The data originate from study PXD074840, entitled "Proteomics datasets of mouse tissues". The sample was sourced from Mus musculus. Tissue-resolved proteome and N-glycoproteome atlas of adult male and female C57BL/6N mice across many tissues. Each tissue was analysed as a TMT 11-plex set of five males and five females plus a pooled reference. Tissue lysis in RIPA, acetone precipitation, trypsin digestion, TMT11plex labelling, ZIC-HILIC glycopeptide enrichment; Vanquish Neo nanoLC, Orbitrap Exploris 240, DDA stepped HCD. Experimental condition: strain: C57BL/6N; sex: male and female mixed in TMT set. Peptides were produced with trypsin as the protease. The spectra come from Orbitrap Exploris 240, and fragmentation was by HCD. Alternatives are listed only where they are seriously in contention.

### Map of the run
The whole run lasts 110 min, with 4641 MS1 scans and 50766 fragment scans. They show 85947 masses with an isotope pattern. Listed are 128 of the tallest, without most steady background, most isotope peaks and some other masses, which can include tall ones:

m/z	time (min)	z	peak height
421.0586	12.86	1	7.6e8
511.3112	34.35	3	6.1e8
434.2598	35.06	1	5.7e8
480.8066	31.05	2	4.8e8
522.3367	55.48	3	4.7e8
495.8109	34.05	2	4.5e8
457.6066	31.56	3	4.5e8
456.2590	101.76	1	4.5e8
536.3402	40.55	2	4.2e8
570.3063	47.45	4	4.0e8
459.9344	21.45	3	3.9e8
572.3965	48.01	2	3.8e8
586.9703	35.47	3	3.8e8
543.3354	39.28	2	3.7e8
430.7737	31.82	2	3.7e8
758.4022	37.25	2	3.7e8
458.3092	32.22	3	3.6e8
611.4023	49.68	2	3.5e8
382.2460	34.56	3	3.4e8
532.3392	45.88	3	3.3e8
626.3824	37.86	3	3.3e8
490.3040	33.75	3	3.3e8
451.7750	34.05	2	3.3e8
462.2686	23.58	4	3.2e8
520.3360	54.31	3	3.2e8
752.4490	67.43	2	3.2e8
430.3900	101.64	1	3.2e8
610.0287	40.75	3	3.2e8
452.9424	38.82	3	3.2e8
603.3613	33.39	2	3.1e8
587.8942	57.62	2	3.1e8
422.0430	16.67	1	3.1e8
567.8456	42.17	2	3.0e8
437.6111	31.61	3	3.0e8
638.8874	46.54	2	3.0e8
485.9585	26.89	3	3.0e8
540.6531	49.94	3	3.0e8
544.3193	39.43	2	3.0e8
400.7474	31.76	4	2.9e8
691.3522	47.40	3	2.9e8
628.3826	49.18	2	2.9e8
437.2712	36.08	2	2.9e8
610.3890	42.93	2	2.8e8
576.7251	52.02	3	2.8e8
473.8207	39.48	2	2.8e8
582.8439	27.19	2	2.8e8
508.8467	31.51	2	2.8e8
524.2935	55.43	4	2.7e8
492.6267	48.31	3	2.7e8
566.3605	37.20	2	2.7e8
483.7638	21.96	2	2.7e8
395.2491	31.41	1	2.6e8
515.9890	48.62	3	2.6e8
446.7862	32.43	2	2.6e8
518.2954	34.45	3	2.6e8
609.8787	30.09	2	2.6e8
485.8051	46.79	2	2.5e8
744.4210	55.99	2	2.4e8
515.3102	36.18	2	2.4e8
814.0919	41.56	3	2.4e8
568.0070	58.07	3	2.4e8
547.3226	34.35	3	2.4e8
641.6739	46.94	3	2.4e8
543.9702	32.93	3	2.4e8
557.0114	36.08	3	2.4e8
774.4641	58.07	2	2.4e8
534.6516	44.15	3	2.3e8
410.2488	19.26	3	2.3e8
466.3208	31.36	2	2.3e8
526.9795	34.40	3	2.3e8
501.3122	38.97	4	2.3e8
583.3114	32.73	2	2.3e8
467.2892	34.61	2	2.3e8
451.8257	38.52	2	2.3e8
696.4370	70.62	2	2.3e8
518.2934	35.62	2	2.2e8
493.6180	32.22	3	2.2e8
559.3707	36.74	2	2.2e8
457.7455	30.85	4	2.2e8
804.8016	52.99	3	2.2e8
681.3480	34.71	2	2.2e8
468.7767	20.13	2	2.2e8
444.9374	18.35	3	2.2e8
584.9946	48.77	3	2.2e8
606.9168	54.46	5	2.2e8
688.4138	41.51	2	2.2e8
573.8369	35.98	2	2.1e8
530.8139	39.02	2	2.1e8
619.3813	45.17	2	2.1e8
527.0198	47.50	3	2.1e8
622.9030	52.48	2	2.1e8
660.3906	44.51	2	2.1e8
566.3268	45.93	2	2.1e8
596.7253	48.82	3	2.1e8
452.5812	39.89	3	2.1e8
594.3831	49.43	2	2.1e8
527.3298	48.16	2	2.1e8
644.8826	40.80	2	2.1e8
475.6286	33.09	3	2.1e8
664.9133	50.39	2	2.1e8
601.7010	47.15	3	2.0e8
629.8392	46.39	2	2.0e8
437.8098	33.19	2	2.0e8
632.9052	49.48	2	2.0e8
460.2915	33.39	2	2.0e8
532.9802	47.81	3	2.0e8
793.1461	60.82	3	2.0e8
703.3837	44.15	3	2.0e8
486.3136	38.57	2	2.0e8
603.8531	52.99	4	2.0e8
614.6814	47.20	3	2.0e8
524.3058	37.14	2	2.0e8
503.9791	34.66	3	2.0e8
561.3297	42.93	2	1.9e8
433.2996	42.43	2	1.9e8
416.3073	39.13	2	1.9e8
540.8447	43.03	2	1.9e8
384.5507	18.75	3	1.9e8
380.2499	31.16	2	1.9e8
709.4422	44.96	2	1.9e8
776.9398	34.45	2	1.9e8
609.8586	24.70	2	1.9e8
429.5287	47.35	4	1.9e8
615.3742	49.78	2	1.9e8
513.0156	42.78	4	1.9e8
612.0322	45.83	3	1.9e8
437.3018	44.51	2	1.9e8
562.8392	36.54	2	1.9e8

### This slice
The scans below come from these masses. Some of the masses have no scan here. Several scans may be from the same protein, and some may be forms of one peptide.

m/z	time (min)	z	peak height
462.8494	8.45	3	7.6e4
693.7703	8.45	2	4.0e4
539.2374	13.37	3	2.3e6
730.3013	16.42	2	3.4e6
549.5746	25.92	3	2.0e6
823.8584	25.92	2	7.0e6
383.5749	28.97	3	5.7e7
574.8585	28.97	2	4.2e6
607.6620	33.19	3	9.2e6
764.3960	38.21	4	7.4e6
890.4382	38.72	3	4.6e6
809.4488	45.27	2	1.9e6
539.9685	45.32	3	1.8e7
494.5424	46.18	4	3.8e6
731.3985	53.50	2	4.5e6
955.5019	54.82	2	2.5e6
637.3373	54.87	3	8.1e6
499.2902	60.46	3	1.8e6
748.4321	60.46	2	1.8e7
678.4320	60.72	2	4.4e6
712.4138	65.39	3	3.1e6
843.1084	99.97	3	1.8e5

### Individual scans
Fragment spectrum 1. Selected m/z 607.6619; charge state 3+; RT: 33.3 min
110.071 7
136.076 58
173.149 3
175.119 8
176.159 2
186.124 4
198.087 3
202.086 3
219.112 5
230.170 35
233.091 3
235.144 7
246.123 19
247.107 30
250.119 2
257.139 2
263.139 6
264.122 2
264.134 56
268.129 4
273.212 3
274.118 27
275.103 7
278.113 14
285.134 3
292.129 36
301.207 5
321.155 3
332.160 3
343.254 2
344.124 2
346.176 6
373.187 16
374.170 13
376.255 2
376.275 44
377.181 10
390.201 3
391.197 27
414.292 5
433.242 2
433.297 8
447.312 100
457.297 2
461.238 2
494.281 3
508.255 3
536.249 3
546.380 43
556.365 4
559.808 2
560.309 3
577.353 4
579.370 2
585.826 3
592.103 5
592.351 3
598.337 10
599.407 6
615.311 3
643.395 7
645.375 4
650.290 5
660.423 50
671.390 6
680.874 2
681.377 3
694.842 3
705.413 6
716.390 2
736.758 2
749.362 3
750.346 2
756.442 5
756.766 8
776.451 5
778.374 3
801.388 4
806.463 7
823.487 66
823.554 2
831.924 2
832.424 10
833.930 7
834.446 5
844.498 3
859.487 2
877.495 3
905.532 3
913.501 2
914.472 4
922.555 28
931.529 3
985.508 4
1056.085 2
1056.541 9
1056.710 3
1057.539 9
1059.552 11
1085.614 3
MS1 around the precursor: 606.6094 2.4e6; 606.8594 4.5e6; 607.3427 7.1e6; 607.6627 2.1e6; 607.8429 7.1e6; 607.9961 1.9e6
Leading candidate: [TMT6plex]-C[Carbamidomethyl]APGYIREPDGK[TMT6plex] (0.90)
Assigned peaks: 136.08 immonium Y, 230.17 cleaved tag, 376.28 y1, 390.20 b1, 433.24 a2, 433.30 y2, 461.24 b2, 615.31 b4, 645.38 y4, 680.87 y10++, 681.38 y10++ M+1, 694.84 b10++, 716.39 y11++, 778.37 b5, 913.50 y6-NH3

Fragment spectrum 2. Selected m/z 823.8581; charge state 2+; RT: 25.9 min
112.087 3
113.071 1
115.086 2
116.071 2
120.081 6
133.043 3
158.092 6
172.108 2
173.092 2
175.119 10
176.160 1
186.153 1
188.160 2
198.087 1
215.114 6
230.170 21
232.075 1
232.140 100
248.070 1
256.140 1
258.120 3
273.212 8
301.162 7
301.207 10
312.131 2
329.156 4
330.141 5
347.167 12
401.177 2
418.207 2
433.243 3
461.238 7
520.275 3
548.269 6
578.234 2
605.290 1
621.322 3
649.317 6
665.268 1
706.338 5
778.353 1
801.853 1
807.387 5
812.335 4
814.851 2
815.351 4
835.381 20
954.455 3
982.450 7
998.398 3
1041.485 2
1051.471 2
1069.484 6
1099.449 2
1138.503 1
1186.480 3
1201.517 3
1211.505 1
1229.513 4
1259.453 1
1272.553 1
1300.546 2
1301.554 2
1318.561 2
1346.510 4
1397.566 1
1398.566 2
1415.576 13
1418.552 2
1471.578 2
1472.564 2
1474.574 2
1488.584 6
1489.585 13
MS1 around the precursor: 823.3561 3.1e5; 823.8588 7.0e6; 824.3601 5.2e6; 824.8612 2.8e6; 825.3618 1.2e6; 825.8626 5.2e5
Leading candidate: [TMT6plex]-AC[Carbamidomethyl]STGEFSC[Carbamidomethyl]AN[Deamidated]GR (0.99)
Assigned peaks: 112.09 immonium R-NH3, 120.08 immonium F, 133.04 immonium C(cam), 158.09 y1-NH3, 175.12 y1, 215.11 y2-NH3, 230.17 cleaved tag, 232.08 int C[Carbamidomethyl]A, 232.14 y2, 248.07 int C[Carbamidomethyl]S, 273.21 a1, 301.21 b1, 329.16 y3-H2O, 330.14 y3-NH3, 347.17 y3, 401.18 y4-NH3, 418.21 y4, 433.24 a2, 461.24 b2, 520.28 a3, 548.27 b3, 578.23 y5, 621.32 a4, 649.32 b4, 665.27 y6, 706.34 b5, 807.39 a6, 812.34 y7, 814.85 prec-H2O++, 815.35 prec-NH3++, 835.38 b6, 954.46 a7, 982.45 b7, 998.40 y9, 1041.49 a8, 1051.47 b8-H2O, 1069.48 b8, 1099.45 y10, 1186.48 y11, 1201.52 a9, 1211.51 b9-H2O, 1229.51 b9, 1272.55 a10, 1300.55 b10, 1301.55 b10 M+1, 1346.51 y12, 1397.57 b11-H2O, 1398.57 b11-H2O M+1, 1415.58 b11

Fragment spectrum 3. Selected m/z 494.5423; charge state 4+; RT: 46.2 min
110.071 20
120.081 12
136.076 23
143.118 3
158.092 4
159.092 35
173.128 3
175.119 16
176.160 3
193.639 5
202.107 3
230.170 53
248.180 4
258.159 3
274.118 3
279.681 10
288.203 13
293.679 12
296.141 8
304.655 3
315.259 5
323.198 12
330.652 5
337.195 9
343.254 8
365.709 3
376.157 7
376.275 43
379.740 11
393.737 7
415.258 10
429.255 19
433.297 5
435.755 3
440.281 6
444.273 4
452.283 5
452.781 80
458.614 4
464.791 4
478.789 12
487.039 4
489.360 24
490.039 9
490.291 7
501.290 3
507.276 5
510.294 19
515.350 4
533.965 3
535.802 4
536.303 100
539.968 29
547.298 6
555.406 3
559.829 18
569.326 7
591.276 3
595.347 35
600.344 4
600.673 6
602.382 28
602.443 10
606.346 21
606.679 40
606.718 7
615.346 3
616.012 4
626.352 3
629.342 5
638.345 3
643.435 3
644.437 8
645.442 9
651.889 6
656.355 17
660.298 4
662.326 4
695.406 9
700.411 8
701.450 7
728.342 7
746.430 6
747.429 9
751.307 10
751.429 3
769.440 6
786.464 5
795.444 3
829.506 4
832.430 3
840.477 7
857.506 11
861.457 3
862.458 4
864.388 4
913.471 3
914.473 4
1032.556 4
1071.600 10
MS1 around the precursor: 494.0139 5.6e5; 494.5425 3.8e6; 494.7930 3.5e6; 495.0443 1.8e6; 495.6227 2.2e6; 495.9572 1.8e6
Leading candidate: [TMT6plex]-RAESLAVDWVSRK[TMT6plex] (0.99)
Assigned peaks: 159.09 immonium W, 193.64 b1++, 230.17 cleaved tag, 293.68 b3++, 337.20 b4++, 376.28 y1, 393.74 b5++, 429.26 b6++, 440.28 b2-NH3, 444.27 y5-NH3++, 452.78 y5++, 478.79 b7++, 490.04 prec-H2O++++, 490.29 prec-H2O++++ M+1, 501.29 y6-H2O++, 510.29 y6++, 515.35 y2-NH3, 533.97 b12+++, 536.30 b8++, 559.83 y7++, 569.33 b3-NH3, 595.35 y8++, 602.38 y3-NH3, 629.34 b9++, 651.89 y9++, 656.36 b4-NH3, 695.41 y10++, 701.45 y4-NH3, 769.44 b5-NH3, 786.46 b5, 795.44 y12++, 829.51 a6, 840.48 b6-NH3, 857.51 b6, 1071.60 b8

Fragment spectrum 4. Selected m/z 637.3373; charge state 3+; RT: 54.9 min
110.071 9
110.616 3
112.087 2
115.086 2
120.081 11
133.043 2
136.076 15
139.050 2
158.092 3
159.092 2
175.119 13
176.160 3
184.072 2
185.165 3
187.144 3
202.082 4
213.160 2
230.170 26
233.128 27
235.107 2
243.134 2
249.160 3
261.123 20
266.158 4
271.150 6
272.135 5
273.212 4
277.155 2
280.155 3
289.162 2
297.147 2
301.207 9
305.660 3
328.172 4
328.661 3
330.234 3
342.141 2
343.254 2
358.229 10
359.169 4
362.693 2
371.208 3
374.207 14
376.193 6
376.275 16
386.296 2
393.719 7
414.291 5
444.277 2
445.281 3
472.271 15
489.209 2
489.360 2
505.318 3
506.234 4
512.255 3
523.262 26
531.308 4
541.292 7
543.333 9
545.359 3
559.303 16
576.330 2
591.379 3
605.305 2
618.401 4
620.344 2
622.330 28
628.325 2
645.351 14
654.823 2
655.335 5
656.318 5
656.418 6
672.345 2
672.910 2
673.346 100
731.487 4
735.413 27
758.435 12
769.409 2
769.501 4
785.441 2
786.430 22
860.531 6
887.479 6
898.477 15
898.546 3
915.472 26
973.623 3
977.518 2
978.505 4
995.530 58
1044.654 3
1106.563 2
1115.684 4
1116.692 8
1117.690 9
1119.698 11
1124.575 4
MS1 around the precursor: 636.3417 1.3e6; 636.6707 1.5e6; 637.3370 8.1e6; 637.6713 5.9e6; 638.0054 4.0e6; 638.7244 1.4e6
Leading candidate: [TMT6plex]-QNSNIEPYLVFSNR (0.99)
Assigned peaks: 112.09 immonium R-NH3, 120.08 immonium F, 136.08 immonium Y, 158.09 y1-NH3, 175.12 y1, 184.07 int NS-H2O, 185.17 int LV-CO, 202.08 int NS, 213.16 int LV, 230.17 cleaved tag, 233.13 int PY-CO, 235.11 int FS, 243.13 int IE, 249.16 int YL-CO, 261.12 int PY, 271.15 y2-H2O, 272.14 y2-NH3, 277.16 int YL, 289.16 y2, 330.23 a1, 358.23 b1, 359.17 y3-NH3, 374.21 int PYL, 376.19 y3, 444.28 a2, 472.27 b2, 506.23 y4-NH3, 523.26 y4, 531.31 a3, 541.29 b3-H2O, 559.30 b3, 605.31 y5-NH3, 620.34 int PYLVF, 622.33 y5, 645.35 a4, 655.34 b4-H2O, 656.32 b4-NH3, 673.35 b4, 735.41 y6, 758.44 a5, 769.41 b5-NH3, 786.43 b5, 887.48 a6, 898.48 y7, 915.47 b6, 977.52 y8-H2O, 978.51 y8-NH3, 995.53 y8, 1106.56 y9-H2O, 1124.58 y9
Probable co-eluting peptide: [TMT6plex]-AIELLEK[TMT6plex] (2+), giving 376.28 y1, 414.29 b2, 505.32 y2, 543.33 b3, 618.40 y3, 656.42 b4, 731.49 y4, 769.50 b5, 860.53 y5, 898.55 b6

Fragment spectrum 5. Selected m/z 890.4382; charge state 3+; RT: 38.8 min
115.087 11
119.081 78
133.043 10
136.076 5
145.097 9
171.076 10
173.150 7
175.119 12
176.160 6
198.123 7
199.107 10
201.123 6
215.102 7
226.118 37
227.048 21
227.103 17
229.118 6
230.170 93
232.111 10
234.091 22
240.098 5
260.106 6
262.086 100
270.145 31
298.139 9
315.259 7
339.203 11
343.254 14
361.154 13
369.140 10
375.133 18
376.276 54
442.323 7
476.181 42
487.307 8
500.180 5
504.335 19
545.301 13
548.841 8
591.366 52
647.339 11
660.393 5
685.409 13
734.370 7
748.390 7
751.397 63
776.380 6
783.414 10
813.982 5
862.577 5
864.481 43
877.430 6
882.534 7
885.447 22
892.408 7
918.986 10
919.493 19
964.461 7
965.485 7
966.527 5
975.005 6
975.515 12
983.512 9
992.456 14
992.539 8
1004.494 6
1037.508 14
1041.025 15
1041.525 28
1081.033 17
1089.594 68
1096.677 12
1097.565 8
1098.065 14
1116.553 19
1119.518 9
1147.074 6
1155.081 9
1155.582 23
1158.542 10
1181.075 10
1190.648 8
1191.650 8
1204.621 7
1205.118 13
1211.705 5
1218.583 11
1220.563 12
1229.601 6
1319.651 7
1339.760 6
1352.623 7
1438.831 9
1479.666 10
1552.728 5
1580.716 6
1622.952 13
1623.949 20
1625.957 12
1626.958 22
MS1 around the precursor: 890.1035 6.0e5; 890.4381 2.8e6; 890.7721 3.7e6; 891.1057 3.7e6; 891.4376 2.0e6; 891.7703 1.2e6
Leading candidate: TC[Carbamidomethyl]VDIDEC[Carbamidomethyl]K[TMT6plex]ETPQLC[Carbamidomethyl]SQK[TMT6plex] (0.99)
Assigned peaks: 133.04 immonium C(cam), 230.17 cleaved tag, 234.09 a2, 262.09 b2, 339.20 int PQL, 361.15 b3, 375.13 int C[Carbamidomethyl]VD, 376.28 y1, 476.18 b4, 487.31 y2-NH3, 504.34 y2, 545.30 y7++, 591.37 y3, 647.34 int EC[Carbamidomethyl]K[TMT6plex], 685.41 int K[TMT6plex]ETP, 734.37 y4-NH3, 748.39 int C[Carbamidomethyl]K[TMT6plex]ET, 751.40 y4, 776.38 int EC[Carbamidomethyl]K[TMT6plex]E, 864.48 y5, 918.99 y11++, 919.49 y11++ M+1, 975.01 y12-NH3++, 975.52 y6-NH3, 983.51 y12++, 992.54 y6, 1041.03 y13++, 1041.53 y13++ M+1, 1089.59 y7, 1097.57 y14++, 1098.07 y14++ M+1, 1155.08 y15++, 1155.58 y15++ M+1, 1190.65 y8, 1191.65 y8 M+1, 1204.62 y16++, 1205.12 y16++ M+1, 1479.67 b10, 1552.73 a11, 1580.72 b11

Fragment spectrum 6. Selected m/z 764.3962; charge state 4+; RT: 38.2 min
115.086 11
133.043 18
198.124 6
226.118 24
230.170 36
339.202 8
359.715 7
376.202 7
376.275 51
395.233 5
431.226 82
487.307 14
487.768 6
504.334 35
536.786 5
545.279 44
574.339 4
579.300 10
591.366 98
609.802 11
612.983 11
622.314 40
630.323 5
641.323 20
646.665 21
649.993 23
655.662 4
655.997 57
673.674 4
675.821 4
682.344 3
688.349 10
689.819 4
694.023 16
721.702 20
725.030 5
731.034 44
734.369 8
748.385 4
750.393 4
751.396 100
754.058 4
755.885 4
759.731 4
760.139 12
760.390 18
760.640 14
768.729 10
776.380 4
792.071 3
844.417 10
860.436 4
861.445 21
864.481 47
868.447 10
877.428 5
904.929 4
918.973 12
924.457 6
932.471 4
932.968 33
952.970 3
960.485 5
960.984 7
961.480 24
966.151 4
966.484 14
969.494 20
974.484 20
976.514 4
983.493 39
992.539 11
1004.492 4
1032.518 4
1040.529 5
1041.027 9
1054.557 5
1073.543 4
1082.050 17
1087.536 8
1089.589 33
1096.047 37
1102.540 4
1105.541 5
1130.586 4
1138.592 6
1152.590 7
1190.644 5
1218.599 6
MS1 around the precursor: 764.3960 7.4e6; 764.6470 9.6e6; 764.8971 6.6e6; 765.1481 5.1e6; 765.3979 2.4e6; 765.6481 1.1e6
Relative to scan 5, this peptide measures about 385.26 Da heavier. Recurring here: scan 5's y2, y3, y4, y5, y6, y7, y8 and y13++. Shifted by that mass: scan 5's b4 to 861.45 (b5 here).
Leading candidate: [TMT6plex]-RTC[Carbamidomethyl]VDIDEC[Carbamidomethyl]K[TMT6plex]ETPQLC[Carbamidomethyl]SQK[TMT6plex] (0.99)
Assigned peaks: 133.04 immonium C(cam), 198.12 int PQ-CO, 226.12 int PQ, 230.17 cleaved tag, 339.20 int PQL, 376.20 y4++, 376.28 y1, 431.23 b5++, 487.31 y2-NH3, 487.77 b6++, 504.33 y2, 536.79 y7-NH3++, 545.28 b7++, 574.34 y3-NH3, 579.30 b10+++, 591.37 y3, 609.80 b8++, 622.31 b11+++, 630.32 b3-NH3, 656.00 b12+++, 688.35 b13+++, 689.82 b9++, 731.03 b14+++, 734.37 y4-NH3, 748.39 int C[Carbamidomethyl]K[TMT6plex]ET, 751.40 y4, 760.14 prec-NH3++++, 760.39 prec-NH3++++ M+1, 760.64 prec-NH3++++ M+2, 768.73 b15+++, 776.38 int EC[Carbamidomethyl]K[TMT6plex]E, 844.42 b5-NH3, 861.45 b5, 864.48 y5, 868.45 b10++, 924.46 b11-NH3++, 932.97 b11++, 974.48 b12-H2O++, 983.49 b12++, 992.54 y6, 1032.52 y13-NH3++, 1041.03 y13++, 1087.54 b14-NH3++, 1089.59 y7, 1096.05 b14++, 1152.59 b15++, 1190.64 y8, 1218.60 b8

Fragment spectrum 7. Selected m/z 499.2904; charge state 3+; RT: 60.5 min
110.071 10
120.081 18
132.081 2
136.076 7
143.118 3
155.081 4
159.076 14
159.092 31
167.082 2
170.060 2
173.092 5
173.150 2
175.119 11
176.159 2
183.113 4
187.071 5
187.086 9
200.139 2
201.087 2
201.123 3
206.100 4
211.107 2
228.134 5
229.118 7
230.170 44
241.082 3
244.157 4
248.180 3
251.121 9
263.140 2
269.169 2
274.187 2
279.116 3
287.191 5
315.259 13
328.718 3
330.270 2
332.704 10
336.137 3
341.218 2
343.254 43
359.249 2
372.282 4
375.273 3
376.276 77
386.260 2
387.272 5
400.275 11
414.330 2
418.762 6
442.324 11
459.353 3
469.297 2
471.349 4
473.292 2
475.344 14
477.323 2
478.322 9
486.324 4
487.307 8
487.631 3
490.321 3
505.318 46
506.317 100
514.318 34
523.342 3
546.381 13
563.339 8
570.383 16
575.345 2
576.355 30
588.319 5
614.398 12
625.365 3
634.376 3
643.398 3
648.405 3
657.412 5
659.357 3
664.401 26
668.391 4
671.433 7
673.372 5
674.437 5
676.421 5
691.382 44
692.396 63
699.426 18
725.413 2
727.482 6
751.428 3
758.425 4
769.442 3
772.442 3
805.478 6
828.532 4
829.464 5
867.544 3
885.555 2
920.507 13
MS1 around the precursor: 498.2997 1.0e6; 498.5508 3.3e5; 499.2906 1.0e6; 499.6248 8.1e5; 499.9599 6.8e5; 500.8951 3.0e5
Leading candidate: [TMT6plex]-LYWIDAEK[TMT6plex] (0.99)
Assigned peaks: 136.08 immonium Y, 159.08 int DA-CO, 159.09 immonium W, 173.09 int AE-CO, 187.07 int DA, 201.09 int AE, 201.12 int ID-CO, 229.12 int ID, 230.17 cleaved tag, 244.16 y2-H2O++, 315.26 a1, 343.25 b1, 359.25 y1-NH3, 376.28 y1, 478.32 a2, 487.31 y2-H2O, 505.32 y2, 506.32 b2, 576.36 y3, 664.40 a3, 673.37 y4-H2O, 691.38 y4, 692.40 b3, 805.48 b4, 920.51 b5

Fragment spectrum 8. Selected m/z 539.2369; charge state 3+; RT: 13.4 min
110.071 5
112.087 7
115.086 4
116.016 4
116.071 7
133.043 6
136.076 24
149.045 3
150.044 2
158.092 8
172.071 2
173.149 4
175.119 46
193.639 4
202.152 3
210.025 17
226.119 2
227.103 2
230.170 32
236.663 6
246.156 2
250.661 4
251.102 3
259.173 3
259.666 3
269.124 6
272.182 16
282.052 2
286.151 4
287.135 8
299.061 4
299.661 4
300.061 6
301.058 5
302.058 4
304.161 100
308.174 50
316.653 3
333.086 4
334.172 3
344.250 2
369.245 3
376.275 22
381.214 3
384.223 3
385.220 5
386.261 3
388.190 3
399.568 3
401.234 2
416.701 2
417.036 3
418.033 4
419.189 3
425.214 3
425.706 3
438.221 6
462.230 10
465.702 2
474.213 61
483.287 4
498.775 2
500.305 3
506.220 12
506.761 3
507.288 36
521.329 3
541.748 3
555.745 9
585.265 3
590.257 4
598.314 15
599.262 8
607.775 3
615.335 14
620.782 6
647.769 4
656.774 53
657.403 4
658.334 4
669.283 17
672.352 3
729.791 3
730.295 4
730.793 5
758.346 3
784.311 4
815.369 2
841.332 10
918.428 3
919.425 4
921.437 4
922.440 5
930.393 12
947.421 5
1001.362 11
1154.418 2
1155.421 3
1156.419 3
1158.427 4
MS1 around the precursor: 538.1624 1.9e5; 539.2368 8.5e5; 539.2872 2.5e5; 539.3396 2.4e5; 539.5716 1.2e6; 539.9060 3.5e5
Leading candidate: [TMT6plex]-RNDC[Carbamidomethyl]GDYSDER (0.99)
Assigned peaks: 112.09 immonium R-NH3, 133.04 immonium C(cam), 136.08 immonium Y, 158.09 y1-NH3, 175.12 y1, 193.64 b1++, 230.17 cleaved tag, 250.66 b2++, 251.10 int YS, 286.15 y2-H2O, 287.14 y2-NH3, 299.66 b3-NH3++, 304.16 y2, 308.17 b3++, 333.09 int DC[Carbamidomethyl]G, 388.19 b4++, 416.70 b5++, 419.19 y3, 465.70 b6-NH3++, 474.21 b6++, 483.29 b2-NH3, 506.22 y4, 555.75 b7++, 590.26 b8-H2O++, 598.31 b3-NH3, 599.26 b8++, 615.34 b3, 647.77 b9-H2O++, 656.77 b9++, 669.28 y5, 758.35 b4-NH3, 784.31 y6, 815.37 b5-NH3, 841.33 y7, 919.43 a6, 930.39 b6-NH3, 947.42 b6, 1001.36 y8

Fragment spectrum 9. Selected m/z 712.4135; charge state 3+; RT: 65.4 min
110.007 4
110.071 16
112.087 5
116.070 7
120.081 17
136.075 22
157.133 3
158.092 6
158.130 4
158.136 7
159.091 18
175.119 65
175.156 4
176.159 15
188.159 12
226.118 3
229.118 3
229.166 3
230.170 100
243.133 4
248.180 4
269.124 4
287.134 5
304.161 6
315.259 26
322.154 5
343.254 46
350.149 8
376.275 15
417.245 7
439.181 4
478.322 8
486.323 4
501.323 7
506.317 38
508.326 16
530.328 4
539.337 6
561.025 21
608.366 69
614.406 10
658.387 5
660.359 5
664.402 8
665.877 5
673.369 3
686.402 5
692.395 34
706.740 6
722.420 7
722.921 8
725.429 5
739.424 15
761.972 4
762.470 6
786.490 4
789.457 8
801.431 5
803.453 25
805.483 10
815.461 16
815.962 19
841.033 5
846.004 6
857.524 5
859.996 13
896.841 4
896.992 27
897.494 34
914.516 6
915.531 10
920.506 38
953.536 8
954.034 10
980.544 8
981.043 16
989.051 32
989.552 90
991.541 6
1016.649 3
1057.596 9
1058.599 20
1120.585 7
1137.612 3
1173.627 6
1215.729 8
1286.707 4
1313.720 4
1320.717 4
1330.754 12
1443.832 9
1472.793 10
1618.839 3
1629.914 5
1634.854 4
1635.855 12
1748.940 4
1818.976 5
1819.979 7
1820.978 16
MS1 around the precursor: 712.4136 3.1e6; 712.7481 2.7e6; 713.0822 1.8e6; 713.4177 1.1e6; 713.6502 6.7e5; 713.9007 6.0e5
Against scan 7, this peptide measures about 639.37 Da heavier. Recurring here: scan 7's b1, b2, b3, b4 and b5. Moved by the same mass: that scan's y3 to 1215.73 (y8 here), y4 to 1330.75 (y9 here).
Leading candidate: [TMT6plex]-LYWIDAEK[TMT6plex]QIIER (0.99)
Assigned peaks: 112.09 immonium R-NH3, 136.08 immonium Y, 158.09 y1-NH3, 159.09 immonium W, 175.12 y1, 229.12 int ID, 230.17 cleaved tag, 243.13 int IE, 287.13 y2-NH3, 304.16 y2, 315.26 a1, 322.15 int YW-CO, 343.25 b1, 350.15 int YW, 417.25 y3, 478.32 a2, 486.32 int K[TMT6plex]Q, 506.32 b2, 508.33 y6++, 530.33 y4, 608.37 y8++, 658.39 y5, 664.40 a3, 665.88 y9++, 673.37 int DAEK[TMT6plex], 686.40 int AEK[TMT6plex]Q, 692.40 b3, 706.74 prec-NH3+++, 722.42 y10++, 722.92 y10++ M+1, 739.42 b8++, 803.45 b9++, 805.48 b4, 815.46 y11++, 815.96 y11++ M+1, 860.00 b10++, 896.99 y12++, 897.49 y12++ M+1, 920.51 b5, 991.54 b6, 1120.59 b7, 1215.73 y8, 1313.72 y9-NH3, 1330.75 y9, 1443.83 y10, 1629.91 y11

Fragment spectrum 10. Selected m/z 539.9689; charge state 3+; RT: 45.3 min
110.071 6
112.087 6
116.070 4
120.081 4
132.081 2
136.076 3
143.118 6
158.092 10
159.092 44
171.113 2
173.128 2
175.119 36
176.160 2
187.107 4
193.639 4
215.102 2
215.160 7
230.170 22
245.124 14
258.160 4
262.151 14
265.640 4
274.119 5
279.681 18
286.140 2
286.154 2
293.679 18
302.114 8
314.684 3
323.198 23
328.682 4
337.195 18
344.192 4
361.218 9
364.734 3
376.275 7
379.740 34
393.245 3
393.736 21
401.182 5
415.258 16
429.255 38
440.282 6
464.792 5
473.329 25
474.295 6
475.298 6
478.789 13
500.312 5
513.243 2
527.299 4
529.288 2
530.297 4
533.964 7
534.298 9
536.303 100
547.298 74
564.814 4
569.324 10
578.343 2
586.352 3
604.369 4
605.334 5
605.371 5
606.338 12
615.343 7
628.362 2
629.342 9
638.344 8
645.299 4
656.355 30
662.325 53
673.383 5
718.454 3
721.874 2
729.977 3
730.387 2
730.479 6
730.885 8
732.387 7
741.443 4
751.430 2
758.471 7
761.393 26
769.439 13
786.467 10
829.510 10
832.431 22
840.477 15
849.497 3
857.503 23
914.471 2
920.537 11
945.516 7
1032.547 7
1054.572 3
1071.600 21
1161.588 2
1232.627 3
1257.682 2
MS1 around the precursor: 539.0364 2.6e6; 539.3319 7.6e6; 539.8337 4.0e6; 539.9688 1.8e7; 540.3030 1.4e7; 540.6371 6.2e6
Relative to scan 3, this peptide measures about 357.26 Da lighter. Recurring here: that scan's b5, b5++, b6, b6++, b7++, b8, b8++ and b9++.
Leading candidate: [TMT6plex]-RAESLAVDWVSR (0.99)
Assigned peaks: 112.09 immonium R-NH3, 143.12 int AV-CO, 158.09 y1-NH3, 159.09 immonium W, 171.11 int AV, 175.12 y1, 187.11 int VS, 193.64 b1++, 215.10 int VD, 230.17 cleaved tag, 245.12 y2-NH3, 258.16 int WV-CO, 262.15 y2, 265.64 y4-NH3++, 274.12 int DW-CO, 286.14 int AVD, 286.15 int WV, 293.68 b3++, 302.11 int DW, 328.68 b4-NH3++, 337.20 b4++, 344.19 y3-NH3, 361.22 y3, 393.74 b5++, 401.18 int VDW, 429.26 b6++, 440.28 b2-NH3, 478.79 b7++, 527.30 b8-H2O++, 529.29 y4-H2O, 533.96 prec-H2O+++, 534.30 prec-H2O+++ M+1, 536.30 b8++, 547.30 y4, 569.32 b3-NH3, 586.35 b3, 629.34 b9++, 645.30 y5-NH3, 656.36 b4-NH3, 662.33 y5, 673.38 b4, 758.47 a5, 761.39 y6, 769.44 b5-NH3, 786.47 b5, 829.51 a6, 832.43 y7, 840.48 b6-NH3, 857.50 b6, 945.52 y8, 1032.55 y9, 1054.57 b8-NH3, 1071.60 b8, 1161.59 y10, 1232.63 y11, 1257.68 b9

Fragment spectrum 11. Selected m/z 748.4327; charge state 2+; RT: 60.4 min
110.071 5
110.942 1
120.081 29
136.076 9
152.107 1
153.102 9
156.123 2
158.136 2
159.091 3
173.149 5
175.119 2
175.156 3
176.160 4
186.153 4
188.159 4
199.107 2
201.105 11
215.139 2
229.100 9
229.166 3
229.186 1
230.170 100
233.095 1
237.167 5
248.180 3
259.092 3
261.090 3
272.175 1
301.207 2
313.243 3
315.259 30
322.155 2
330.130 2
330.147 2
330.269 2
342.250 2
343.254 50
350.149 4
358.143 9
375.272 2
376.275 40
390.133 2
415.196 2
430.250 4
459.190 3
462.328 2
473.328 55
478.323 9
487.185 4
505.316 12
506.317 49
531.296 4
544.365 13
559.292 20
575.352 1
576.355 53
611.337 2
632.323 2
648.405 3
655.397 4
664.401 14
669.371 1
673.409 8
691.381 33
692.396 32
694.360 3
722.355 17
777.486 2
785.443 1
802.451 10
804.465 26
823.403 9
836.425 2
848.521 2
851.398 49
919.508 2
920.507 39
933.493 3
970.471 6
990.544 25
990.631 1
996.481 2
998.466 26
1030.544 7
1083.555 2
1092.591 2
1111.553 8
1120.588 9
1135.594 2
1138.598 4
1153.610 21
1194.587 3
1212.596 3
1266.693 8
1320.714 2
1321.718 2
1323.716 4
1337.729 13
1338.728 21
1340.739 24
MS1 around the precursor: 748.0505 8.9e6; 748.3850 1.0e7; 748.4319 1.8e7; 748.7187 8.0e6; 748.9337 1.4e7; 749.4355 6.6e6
Same neutral mass as scan 7, at another charge and at about the same time. Shared peaks include that scan's b1, b2, b3, b5, y1, y2, y3 and y4.
Leading candidate: [TMT6plex]-LYWIDAEK[TMT6plex] (0.99)
Assigned peaks: 136.08 immonium Y, 159.09 immonium W, 230.17 cleaved tag, 315.26 a1, 322.16 int YW-CO, 343.25 b1, 350.15 int YW, 376.28 y1, 415.20 int WID, 478.32 a2, 505.32 y2, 506.32 b2, 576.36 y3, 664.40 a3, 691.38 y4, 692.40 b3, 804.47 y5, 920.51 b5, 990.54 y6, 1092.59 a7, 1120.59 b7, 1135.59 y7-H2O, 1153.61 y7
Probable co-eluting peptide: [TMT6plex]-AEEYEFLTPMEEAPK[TMT6plex] (3+), giving 430.25 b2, 473.33 y2, 544.37 y3, 559.29 b3, 673.41 y4, 722.36 b4, 802.45 y5, 851.40 b5, 933.49 y6, 998.47 b6, 1030.54 y7, 1111.55 b7, 1212.60 b8

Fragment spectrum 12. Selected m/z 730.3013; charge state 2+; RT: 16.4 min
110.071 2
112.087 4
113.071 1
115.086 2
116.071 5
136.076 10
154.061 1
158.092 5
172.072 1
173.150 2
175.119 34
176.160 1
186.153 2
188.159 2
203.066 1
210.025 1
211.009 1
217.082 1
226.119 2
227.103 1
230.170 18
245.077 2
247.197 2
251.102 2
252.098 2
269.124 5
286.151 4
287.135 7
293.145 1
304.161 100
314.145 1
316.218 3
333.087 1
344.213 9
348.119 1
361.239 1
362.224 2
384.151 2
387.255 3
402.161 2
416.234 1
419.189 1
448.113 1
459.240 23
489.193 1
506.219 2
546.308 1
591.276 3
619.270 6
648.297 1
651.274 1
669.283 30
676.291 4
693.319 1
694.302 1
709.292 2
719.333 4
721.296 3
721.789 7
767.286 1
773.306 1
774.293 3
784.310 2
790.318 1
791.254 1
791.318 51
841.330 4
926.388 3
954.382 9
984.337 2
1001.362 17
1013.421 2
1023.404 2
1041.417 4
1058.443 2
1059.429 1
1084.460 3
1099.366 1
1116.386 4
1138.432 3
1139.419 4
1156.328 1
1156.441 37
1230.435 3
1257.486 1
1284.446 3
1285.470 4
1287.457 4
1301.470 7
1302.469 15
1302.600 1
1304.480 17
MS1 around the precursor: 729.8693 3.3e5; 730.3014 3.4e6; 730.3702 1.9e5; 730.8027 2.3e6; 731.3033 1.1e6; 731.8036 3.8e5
Relative to scan 8, the neutral mass is about 156.10 Da lighter. The peaks in common include that scan's y1, y2, y3, y4, y5, y6, y7 and y8. Shifted by that mass: that scan's b3 to 459.24 (b2 here), b6 to 791.32 (b5 here).
Leading candidate: [TMT6plex]-NDC[Carbamidomethyl]GDYSDER (0.99)
Assigned peaks: 112.09 immonium R-NH3, 136.08 immonium Y, 158.09 y1-NH3, 175.12 y1, 203.07 int SD, 217.08 int DE-CO, 230.17 cleaved tag, 245.08 int DE, 251.10 int YS, 286.15 y2-H2O, 287.14 y2-NH3, 304.16 y2, 316.22 a1, 333.09 int DC[Carbamidomethyl]G, 344.21 b1, 402.16 y3-NH3, 419.19 y3, 448.11 int DC[Carbamidomethyl]GD, 459.24 b2, 489.19 y4-NH3, 506.22 y4, 591.28 a3, 619.27 b3, 648.30 a4, 651.27 y5-H2O, 669.28 y5, 676.29 b4, 721.30 prec-H2O++, 721.79 prec-NH3++, 767.29 y6-NH3, 773.31 b5-H2O, 774.29 b5-NH3, 784.31 y6, 791.32 b5, 841.33 y7, 926.39 a6, 954.38 b6, 984.34 y8-NH3, 1001.36 y8, 1013.42 a7, 1023.40 b7-H2O, 1041.42 b7, 1099.37 y9-NH3, 1116.39 y9, 1138.43 b8-H2O, 1139.42 b8-NH3, 1156.44 b8

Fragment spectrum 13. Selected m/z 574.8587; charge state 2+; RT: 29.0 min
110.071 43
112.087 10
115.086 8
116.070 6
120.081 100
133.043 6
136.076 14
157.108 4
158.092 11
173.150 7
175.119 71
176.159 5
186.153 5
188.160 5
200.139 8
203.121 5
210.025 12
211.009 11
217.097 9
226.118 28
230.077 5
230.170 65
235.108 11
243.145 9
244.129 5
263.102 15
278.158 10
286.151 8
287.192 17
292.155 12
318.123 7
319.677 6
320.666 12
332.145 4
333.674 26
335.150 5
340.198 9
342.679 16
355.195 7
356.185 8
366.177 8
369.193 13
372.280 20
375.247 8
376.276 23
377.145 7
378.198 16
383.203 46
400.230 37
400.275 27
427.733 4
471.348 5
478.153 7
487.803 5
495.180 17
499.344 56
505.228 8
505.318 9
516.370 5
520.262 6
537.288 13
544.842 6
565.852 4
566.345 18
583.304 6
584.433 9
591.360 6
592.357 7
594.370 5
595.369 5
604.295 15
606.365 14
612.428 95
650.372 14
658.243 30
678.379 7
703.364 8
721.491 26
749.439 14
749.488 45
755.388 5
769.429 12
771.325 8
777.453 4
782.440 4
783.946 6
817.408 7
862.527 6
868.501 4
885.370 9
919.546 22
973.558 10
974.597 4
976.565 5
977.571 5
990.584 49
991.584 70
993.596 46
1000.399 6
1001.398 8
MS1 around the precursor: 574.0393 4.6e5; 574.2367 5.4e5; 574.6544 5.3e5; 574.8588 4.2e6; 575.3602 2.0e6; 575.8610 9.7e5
Leading candidate: [TMT6plex]-GIVLHPQR (0.99)
Assigned peaks: 110.07 immonium H, 112.09 immonium R-NH3, 157.11 y1-H2O, 158.09 y1-NH3, 175.12 y1, 230.17 cleaved tag, 286.15 y2-NH3, 287.19 b1, 372.28 a2, 375.25 b5++, 383.20 y3-NH3, 400.23 y3, 400.28 b2, 471.35 a3, 487.80 b7++, 499.34 b3, 520.26 y4-NH3, 537.29 y4, 565.85 prec-H2O++, 566.35 prec-NH3++, 584.43 a4, 612.43 b4, 650.37 y5, 721.49 a5, 749.44 y6, 749.49 b5, 862.53 y7, 974.60 b7

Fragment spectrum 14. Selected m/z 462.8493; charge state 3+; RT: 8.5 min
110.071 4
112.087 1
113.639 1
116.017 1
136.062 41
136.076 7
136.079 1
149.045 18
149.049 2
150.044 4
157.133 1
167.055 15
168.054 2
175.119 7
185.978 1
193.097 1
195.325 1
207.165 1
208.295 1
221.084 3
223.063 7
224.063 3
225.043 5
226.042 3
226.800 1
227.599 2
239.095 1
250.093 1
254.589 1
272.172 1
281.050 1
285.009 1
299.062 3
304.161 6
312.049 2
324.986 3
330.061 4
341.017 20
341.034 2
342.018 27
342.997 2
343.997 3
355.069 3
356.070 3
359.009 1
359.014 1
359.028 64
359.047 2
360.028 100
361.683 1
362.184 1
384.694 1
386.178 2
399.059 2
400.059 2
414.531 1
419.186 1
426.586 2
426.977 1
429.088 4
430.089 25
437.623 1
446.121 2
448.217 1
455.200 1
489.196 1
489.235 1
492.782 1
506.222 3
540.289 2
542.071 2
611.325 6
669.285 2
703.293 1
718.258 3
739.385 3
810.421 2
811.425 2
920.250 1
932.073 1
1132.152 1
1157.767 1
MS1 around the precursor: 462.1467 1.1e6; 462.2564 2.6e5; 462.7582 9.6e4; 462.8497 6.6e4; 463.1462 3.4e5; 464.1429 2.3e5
Against scan 8, the neutral mass is about 229.16 Da lighter. Recurring here: that scan's y1, y2, y3, y4 and y5. Shifted by that mass, divided by the ion's charge: scan 8's b2++ to 136.08, b3 to 386.18, b6 to 718.26.
Leading candidate: RNDC[Carbamidomethyl]GDYSDER (0.85)
Assigned peaks: 112.09 immonium R-NH3, 136.08 immonium Y, 136.08 b2++, 175.12 y1, 304.16 y2, 386.18 b3, 419.19 y3, 489.20 y4-NH3, 506.22 y4, 669.29 y5, 718.26 b6

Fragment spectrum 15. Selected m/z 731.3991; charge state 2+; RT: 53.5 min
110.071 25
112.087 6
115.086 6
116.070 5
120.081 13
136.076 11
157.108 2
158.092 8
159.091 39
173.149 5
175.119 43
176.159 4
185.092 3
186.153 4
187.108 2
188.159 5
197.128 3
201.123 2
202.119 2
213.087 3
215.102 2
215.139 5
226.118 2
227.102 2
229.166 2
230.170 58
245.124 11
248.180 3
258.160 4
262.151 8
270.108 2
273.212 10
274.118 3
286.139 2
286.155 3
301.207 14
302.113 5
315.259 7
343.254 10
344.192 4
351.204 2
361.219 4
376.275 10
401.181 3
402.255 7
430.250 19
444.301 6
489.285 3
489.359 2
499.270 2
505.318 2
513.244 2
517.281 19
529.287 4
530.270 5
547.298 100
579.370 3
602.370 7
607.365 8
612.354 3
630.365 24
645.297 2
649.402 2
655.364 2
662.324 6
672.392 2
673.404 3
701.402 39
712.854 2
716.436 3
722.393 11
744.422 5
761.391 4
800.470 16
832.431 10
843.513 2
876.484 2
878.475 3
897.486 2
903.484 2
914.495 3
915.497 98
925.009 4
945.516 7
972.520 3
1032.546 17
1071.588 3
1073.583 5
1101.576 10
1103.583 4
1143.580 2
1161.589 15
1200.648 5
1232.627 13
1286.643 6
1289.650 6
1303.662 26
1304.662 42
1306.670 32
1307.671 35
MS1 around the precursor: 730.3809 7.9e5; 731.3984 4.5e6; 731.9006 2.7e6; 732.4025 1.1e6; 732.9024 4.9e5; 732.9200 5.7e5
Against scan 10, this peptide measures about 156.10 Da lighter. Recurring here: scan 10's y3, y4, y5, y6, y7, y8, y9 and y10. Shifted by that mass: that scan's b3 to 430.25 (b2 here), b4 to 517.28 (b3 here), b5 to 630.37 (b4 here), b6 to 701.40 (b5 here), b8 to 915.50 (b7 here).
Leading candidate: [TMT6plex]-AESLAVDWVSR (0.99)
Assigned peaks: 112.09 immonium R-NH3, 157.11 y1-H2O, 158.09 y1-NH3, 159.09 immonium W, 175.12 y1, 187.11 int VS, 201.12 int SL, 215.10 int VD, 230.17 cleaved tag, 245.12 y2-NH3, 258.16 int WV-CO, 262.15 y2, 273.21 a1, 274.12 int DW-CO, 286.14 int AVD, 286.16 int WV, 301.21 b1, 302.11 int DW, 344.19 y3-NH3, 361.22 y3, 401.18 int VDW, 402.26 a2, 430.25 b2, 489.29 a3, 499.27 b3-H2O, 517.28 b3, 529.29 y4-H2O, 530.27 y4-NH3, 547.30 y4, 602.37 a4, 612.35 b4-H2O, 630.37 b4, 645.30 y5-NH3, 662.32 y5, 673.40 a5, 701.40 b5, 722.39 prec-H2O++, 761.39 y6, 800.47 b6, 832.43 y7, 897.49 b7-H2O, 915.50 b7, 945.52 y8, 1032.55 y9, 1073.58 a8, 1101.58 b8, 1143.58 y10-H2O, 1161.59 y10, 1200.65 b9

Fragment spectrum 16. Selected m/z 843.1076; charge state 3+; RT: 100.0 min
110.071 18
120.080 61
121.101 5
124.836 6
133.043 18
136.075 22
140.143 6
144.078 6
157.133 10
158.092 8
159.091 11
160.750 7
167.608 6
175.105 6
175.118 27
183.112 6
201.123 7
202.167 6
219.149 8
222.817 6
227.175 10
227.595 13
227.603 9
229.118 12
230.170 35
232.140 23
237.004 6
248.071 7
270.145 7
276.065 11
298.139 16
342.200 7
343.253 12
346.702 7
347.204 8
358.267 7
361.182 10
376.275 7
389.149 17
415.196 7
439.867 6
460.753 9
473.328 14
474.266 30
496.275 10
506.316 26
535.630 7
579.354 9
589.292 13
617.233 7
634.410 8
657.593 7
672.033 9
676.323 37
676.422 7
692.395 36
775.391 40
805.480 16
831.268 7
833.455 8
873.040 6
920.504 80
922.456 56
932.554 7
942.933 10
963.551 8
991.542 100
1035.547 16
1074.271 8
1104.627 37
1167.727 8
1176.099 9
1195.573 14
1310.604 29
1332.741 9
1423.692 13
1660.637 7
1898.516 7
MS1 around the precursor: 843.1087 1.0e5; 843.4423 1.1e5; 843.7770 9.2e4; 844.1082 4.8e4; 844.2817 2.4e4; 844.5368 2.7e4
Leading candidate: [TMT6plex]-LYWLDAILDC[Carbamidomethyl]LFVSDLEGR (0.99)
Assigned peaks: 120.08 immonium F, 133.04 immonium C(cam), 136.08 immonium Y, 158.09 y1-NH3, 159.09 immonium W, 175.12 y1, 201.12 int LD-CO, 227.18 int IL, 229.12 int LD, 230.17 cleaved tag, 232.14 y2, 248.07 int DC[Carbamidomethyl]-CO, 276.07 int DC[Carbamidomethyl], 342.20 int ILD, 343.25 b1, 361.18 y3, 389.15 int LDC[Carbamidomethyl], 415.20 int WLD, 474.27 y4, 506.32 b2, 589.29 y5, 676.32 y6, 692.40 b3, 775.39 y7, 805.48 b4, 920.50 b5, 922.46 y8, 963.55 a6, 991.54 b6, 1035.55 y9, 1104.63 b7, 1195.57 y10, 1310.60 y11, 1332.74 b9, 1423.69 y12

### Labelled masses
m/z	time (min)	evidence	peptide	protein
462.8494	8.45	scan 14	RNDC[Carbamidomethyl]GDYSDER	Lrp2
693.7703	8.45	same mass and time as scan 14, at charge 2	RNDC[Carbamidomethyl]GDYSDER	Lrp2
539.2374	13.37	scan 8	[TMT6plex]-RNDC[Carbamidomethyl]GDYSDER	Lrp2
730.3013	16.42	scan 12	[TMT6plex]-NDC[Carbamidomethyl]GDYSDER	Lrp2 (or a close relative)
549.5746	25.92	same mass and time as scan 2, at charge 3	[TMT6plex]-AC[Carbamidomethyl]STGEFSC[Carbamidomethyl]AN[Deamidated]GR	Lrp2
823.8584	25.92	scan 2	[TMT6plex]-AC[Carbamidomethyl]STGEFSC[Carbamidomethyl]AN[Deamidated]GR	Lrp2
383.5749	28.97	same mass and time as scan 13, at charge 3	[TMT6plex]-GIVLHPQR	Lrp2
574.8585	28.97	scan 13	[TMT6plex]-GIVLHPQR	Lrp2
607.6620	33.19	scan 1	[TMT6plex]-C[Carbamidomethyl]APGYIREPDGK[TMT6plex]	Lrp2
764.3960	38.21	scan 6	[TMT6plex]-RTC[Carbamidomethyl]VDIDEC[Carbamidomethyl]K[TMT6plex]ETPQLC[Carbamidomethyl]SQK[TMT6plex]	Lrp2
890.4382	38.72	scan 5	TC[Carbamidomethyl]VDIDEC[Carbamidomethyl]K[TMT6plex]ETPQLC[Carbamidomethyl]SQK[TMT6plex]	Lrp2
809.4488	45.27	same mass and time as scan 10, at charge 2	[TMT6plex]-RAESLAVDWVSR	Lrp2
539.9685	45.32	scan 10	[TMT6plex]-RAESLAVDWVSR	Lrp2
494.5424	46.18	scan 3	[TMT6plex]-RAESLAVDWVSRK[TMT6plex]	Lrp2
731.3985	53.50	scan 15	[TMT6plex]-AESLAVDWVSR	Lrp2
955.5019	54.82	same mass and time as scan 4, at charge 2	[TMT6plex]-QNSNIEPYLVFSNR	Lrp2
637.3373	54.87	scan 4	[TMT6plex]-QNSNIEPYLVFSNR	Lrp2
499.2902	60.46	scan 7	[TMT6plex]-LYWIDAEK[TMT6plex]	Lrp2
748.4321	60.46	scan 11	[TMT6plex]-LYWIDAEK[TMT6plex]	Lrp2
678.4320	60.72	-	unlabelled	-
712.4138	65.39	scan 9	[TMT6plex]-LYWIDAEK[TMT6plex]QIIER	Lrp2
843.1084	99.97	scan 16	[TMT6plex]-LYWLDAILDC[Carbamidomethyl]LFVSDLEGR	Lrp2

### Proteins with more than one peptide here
- Scans 1, 2, 3, 4, 5, 6, 7, 8, 9, 10, 11, 12, 13, 14, 15 and 16: 14 peptides of Low-density lipoprotein receptor-related protein 2 (Lrp2, A2ARV4). These scans cover residues 2994-3006, 3017-3027, 3150-3168, 3180-3191, 3195-3208, 3243-3255, 3273-3304 and 3327-3334 of its 4660 residues. 1 of the peptides could also come from a close relative.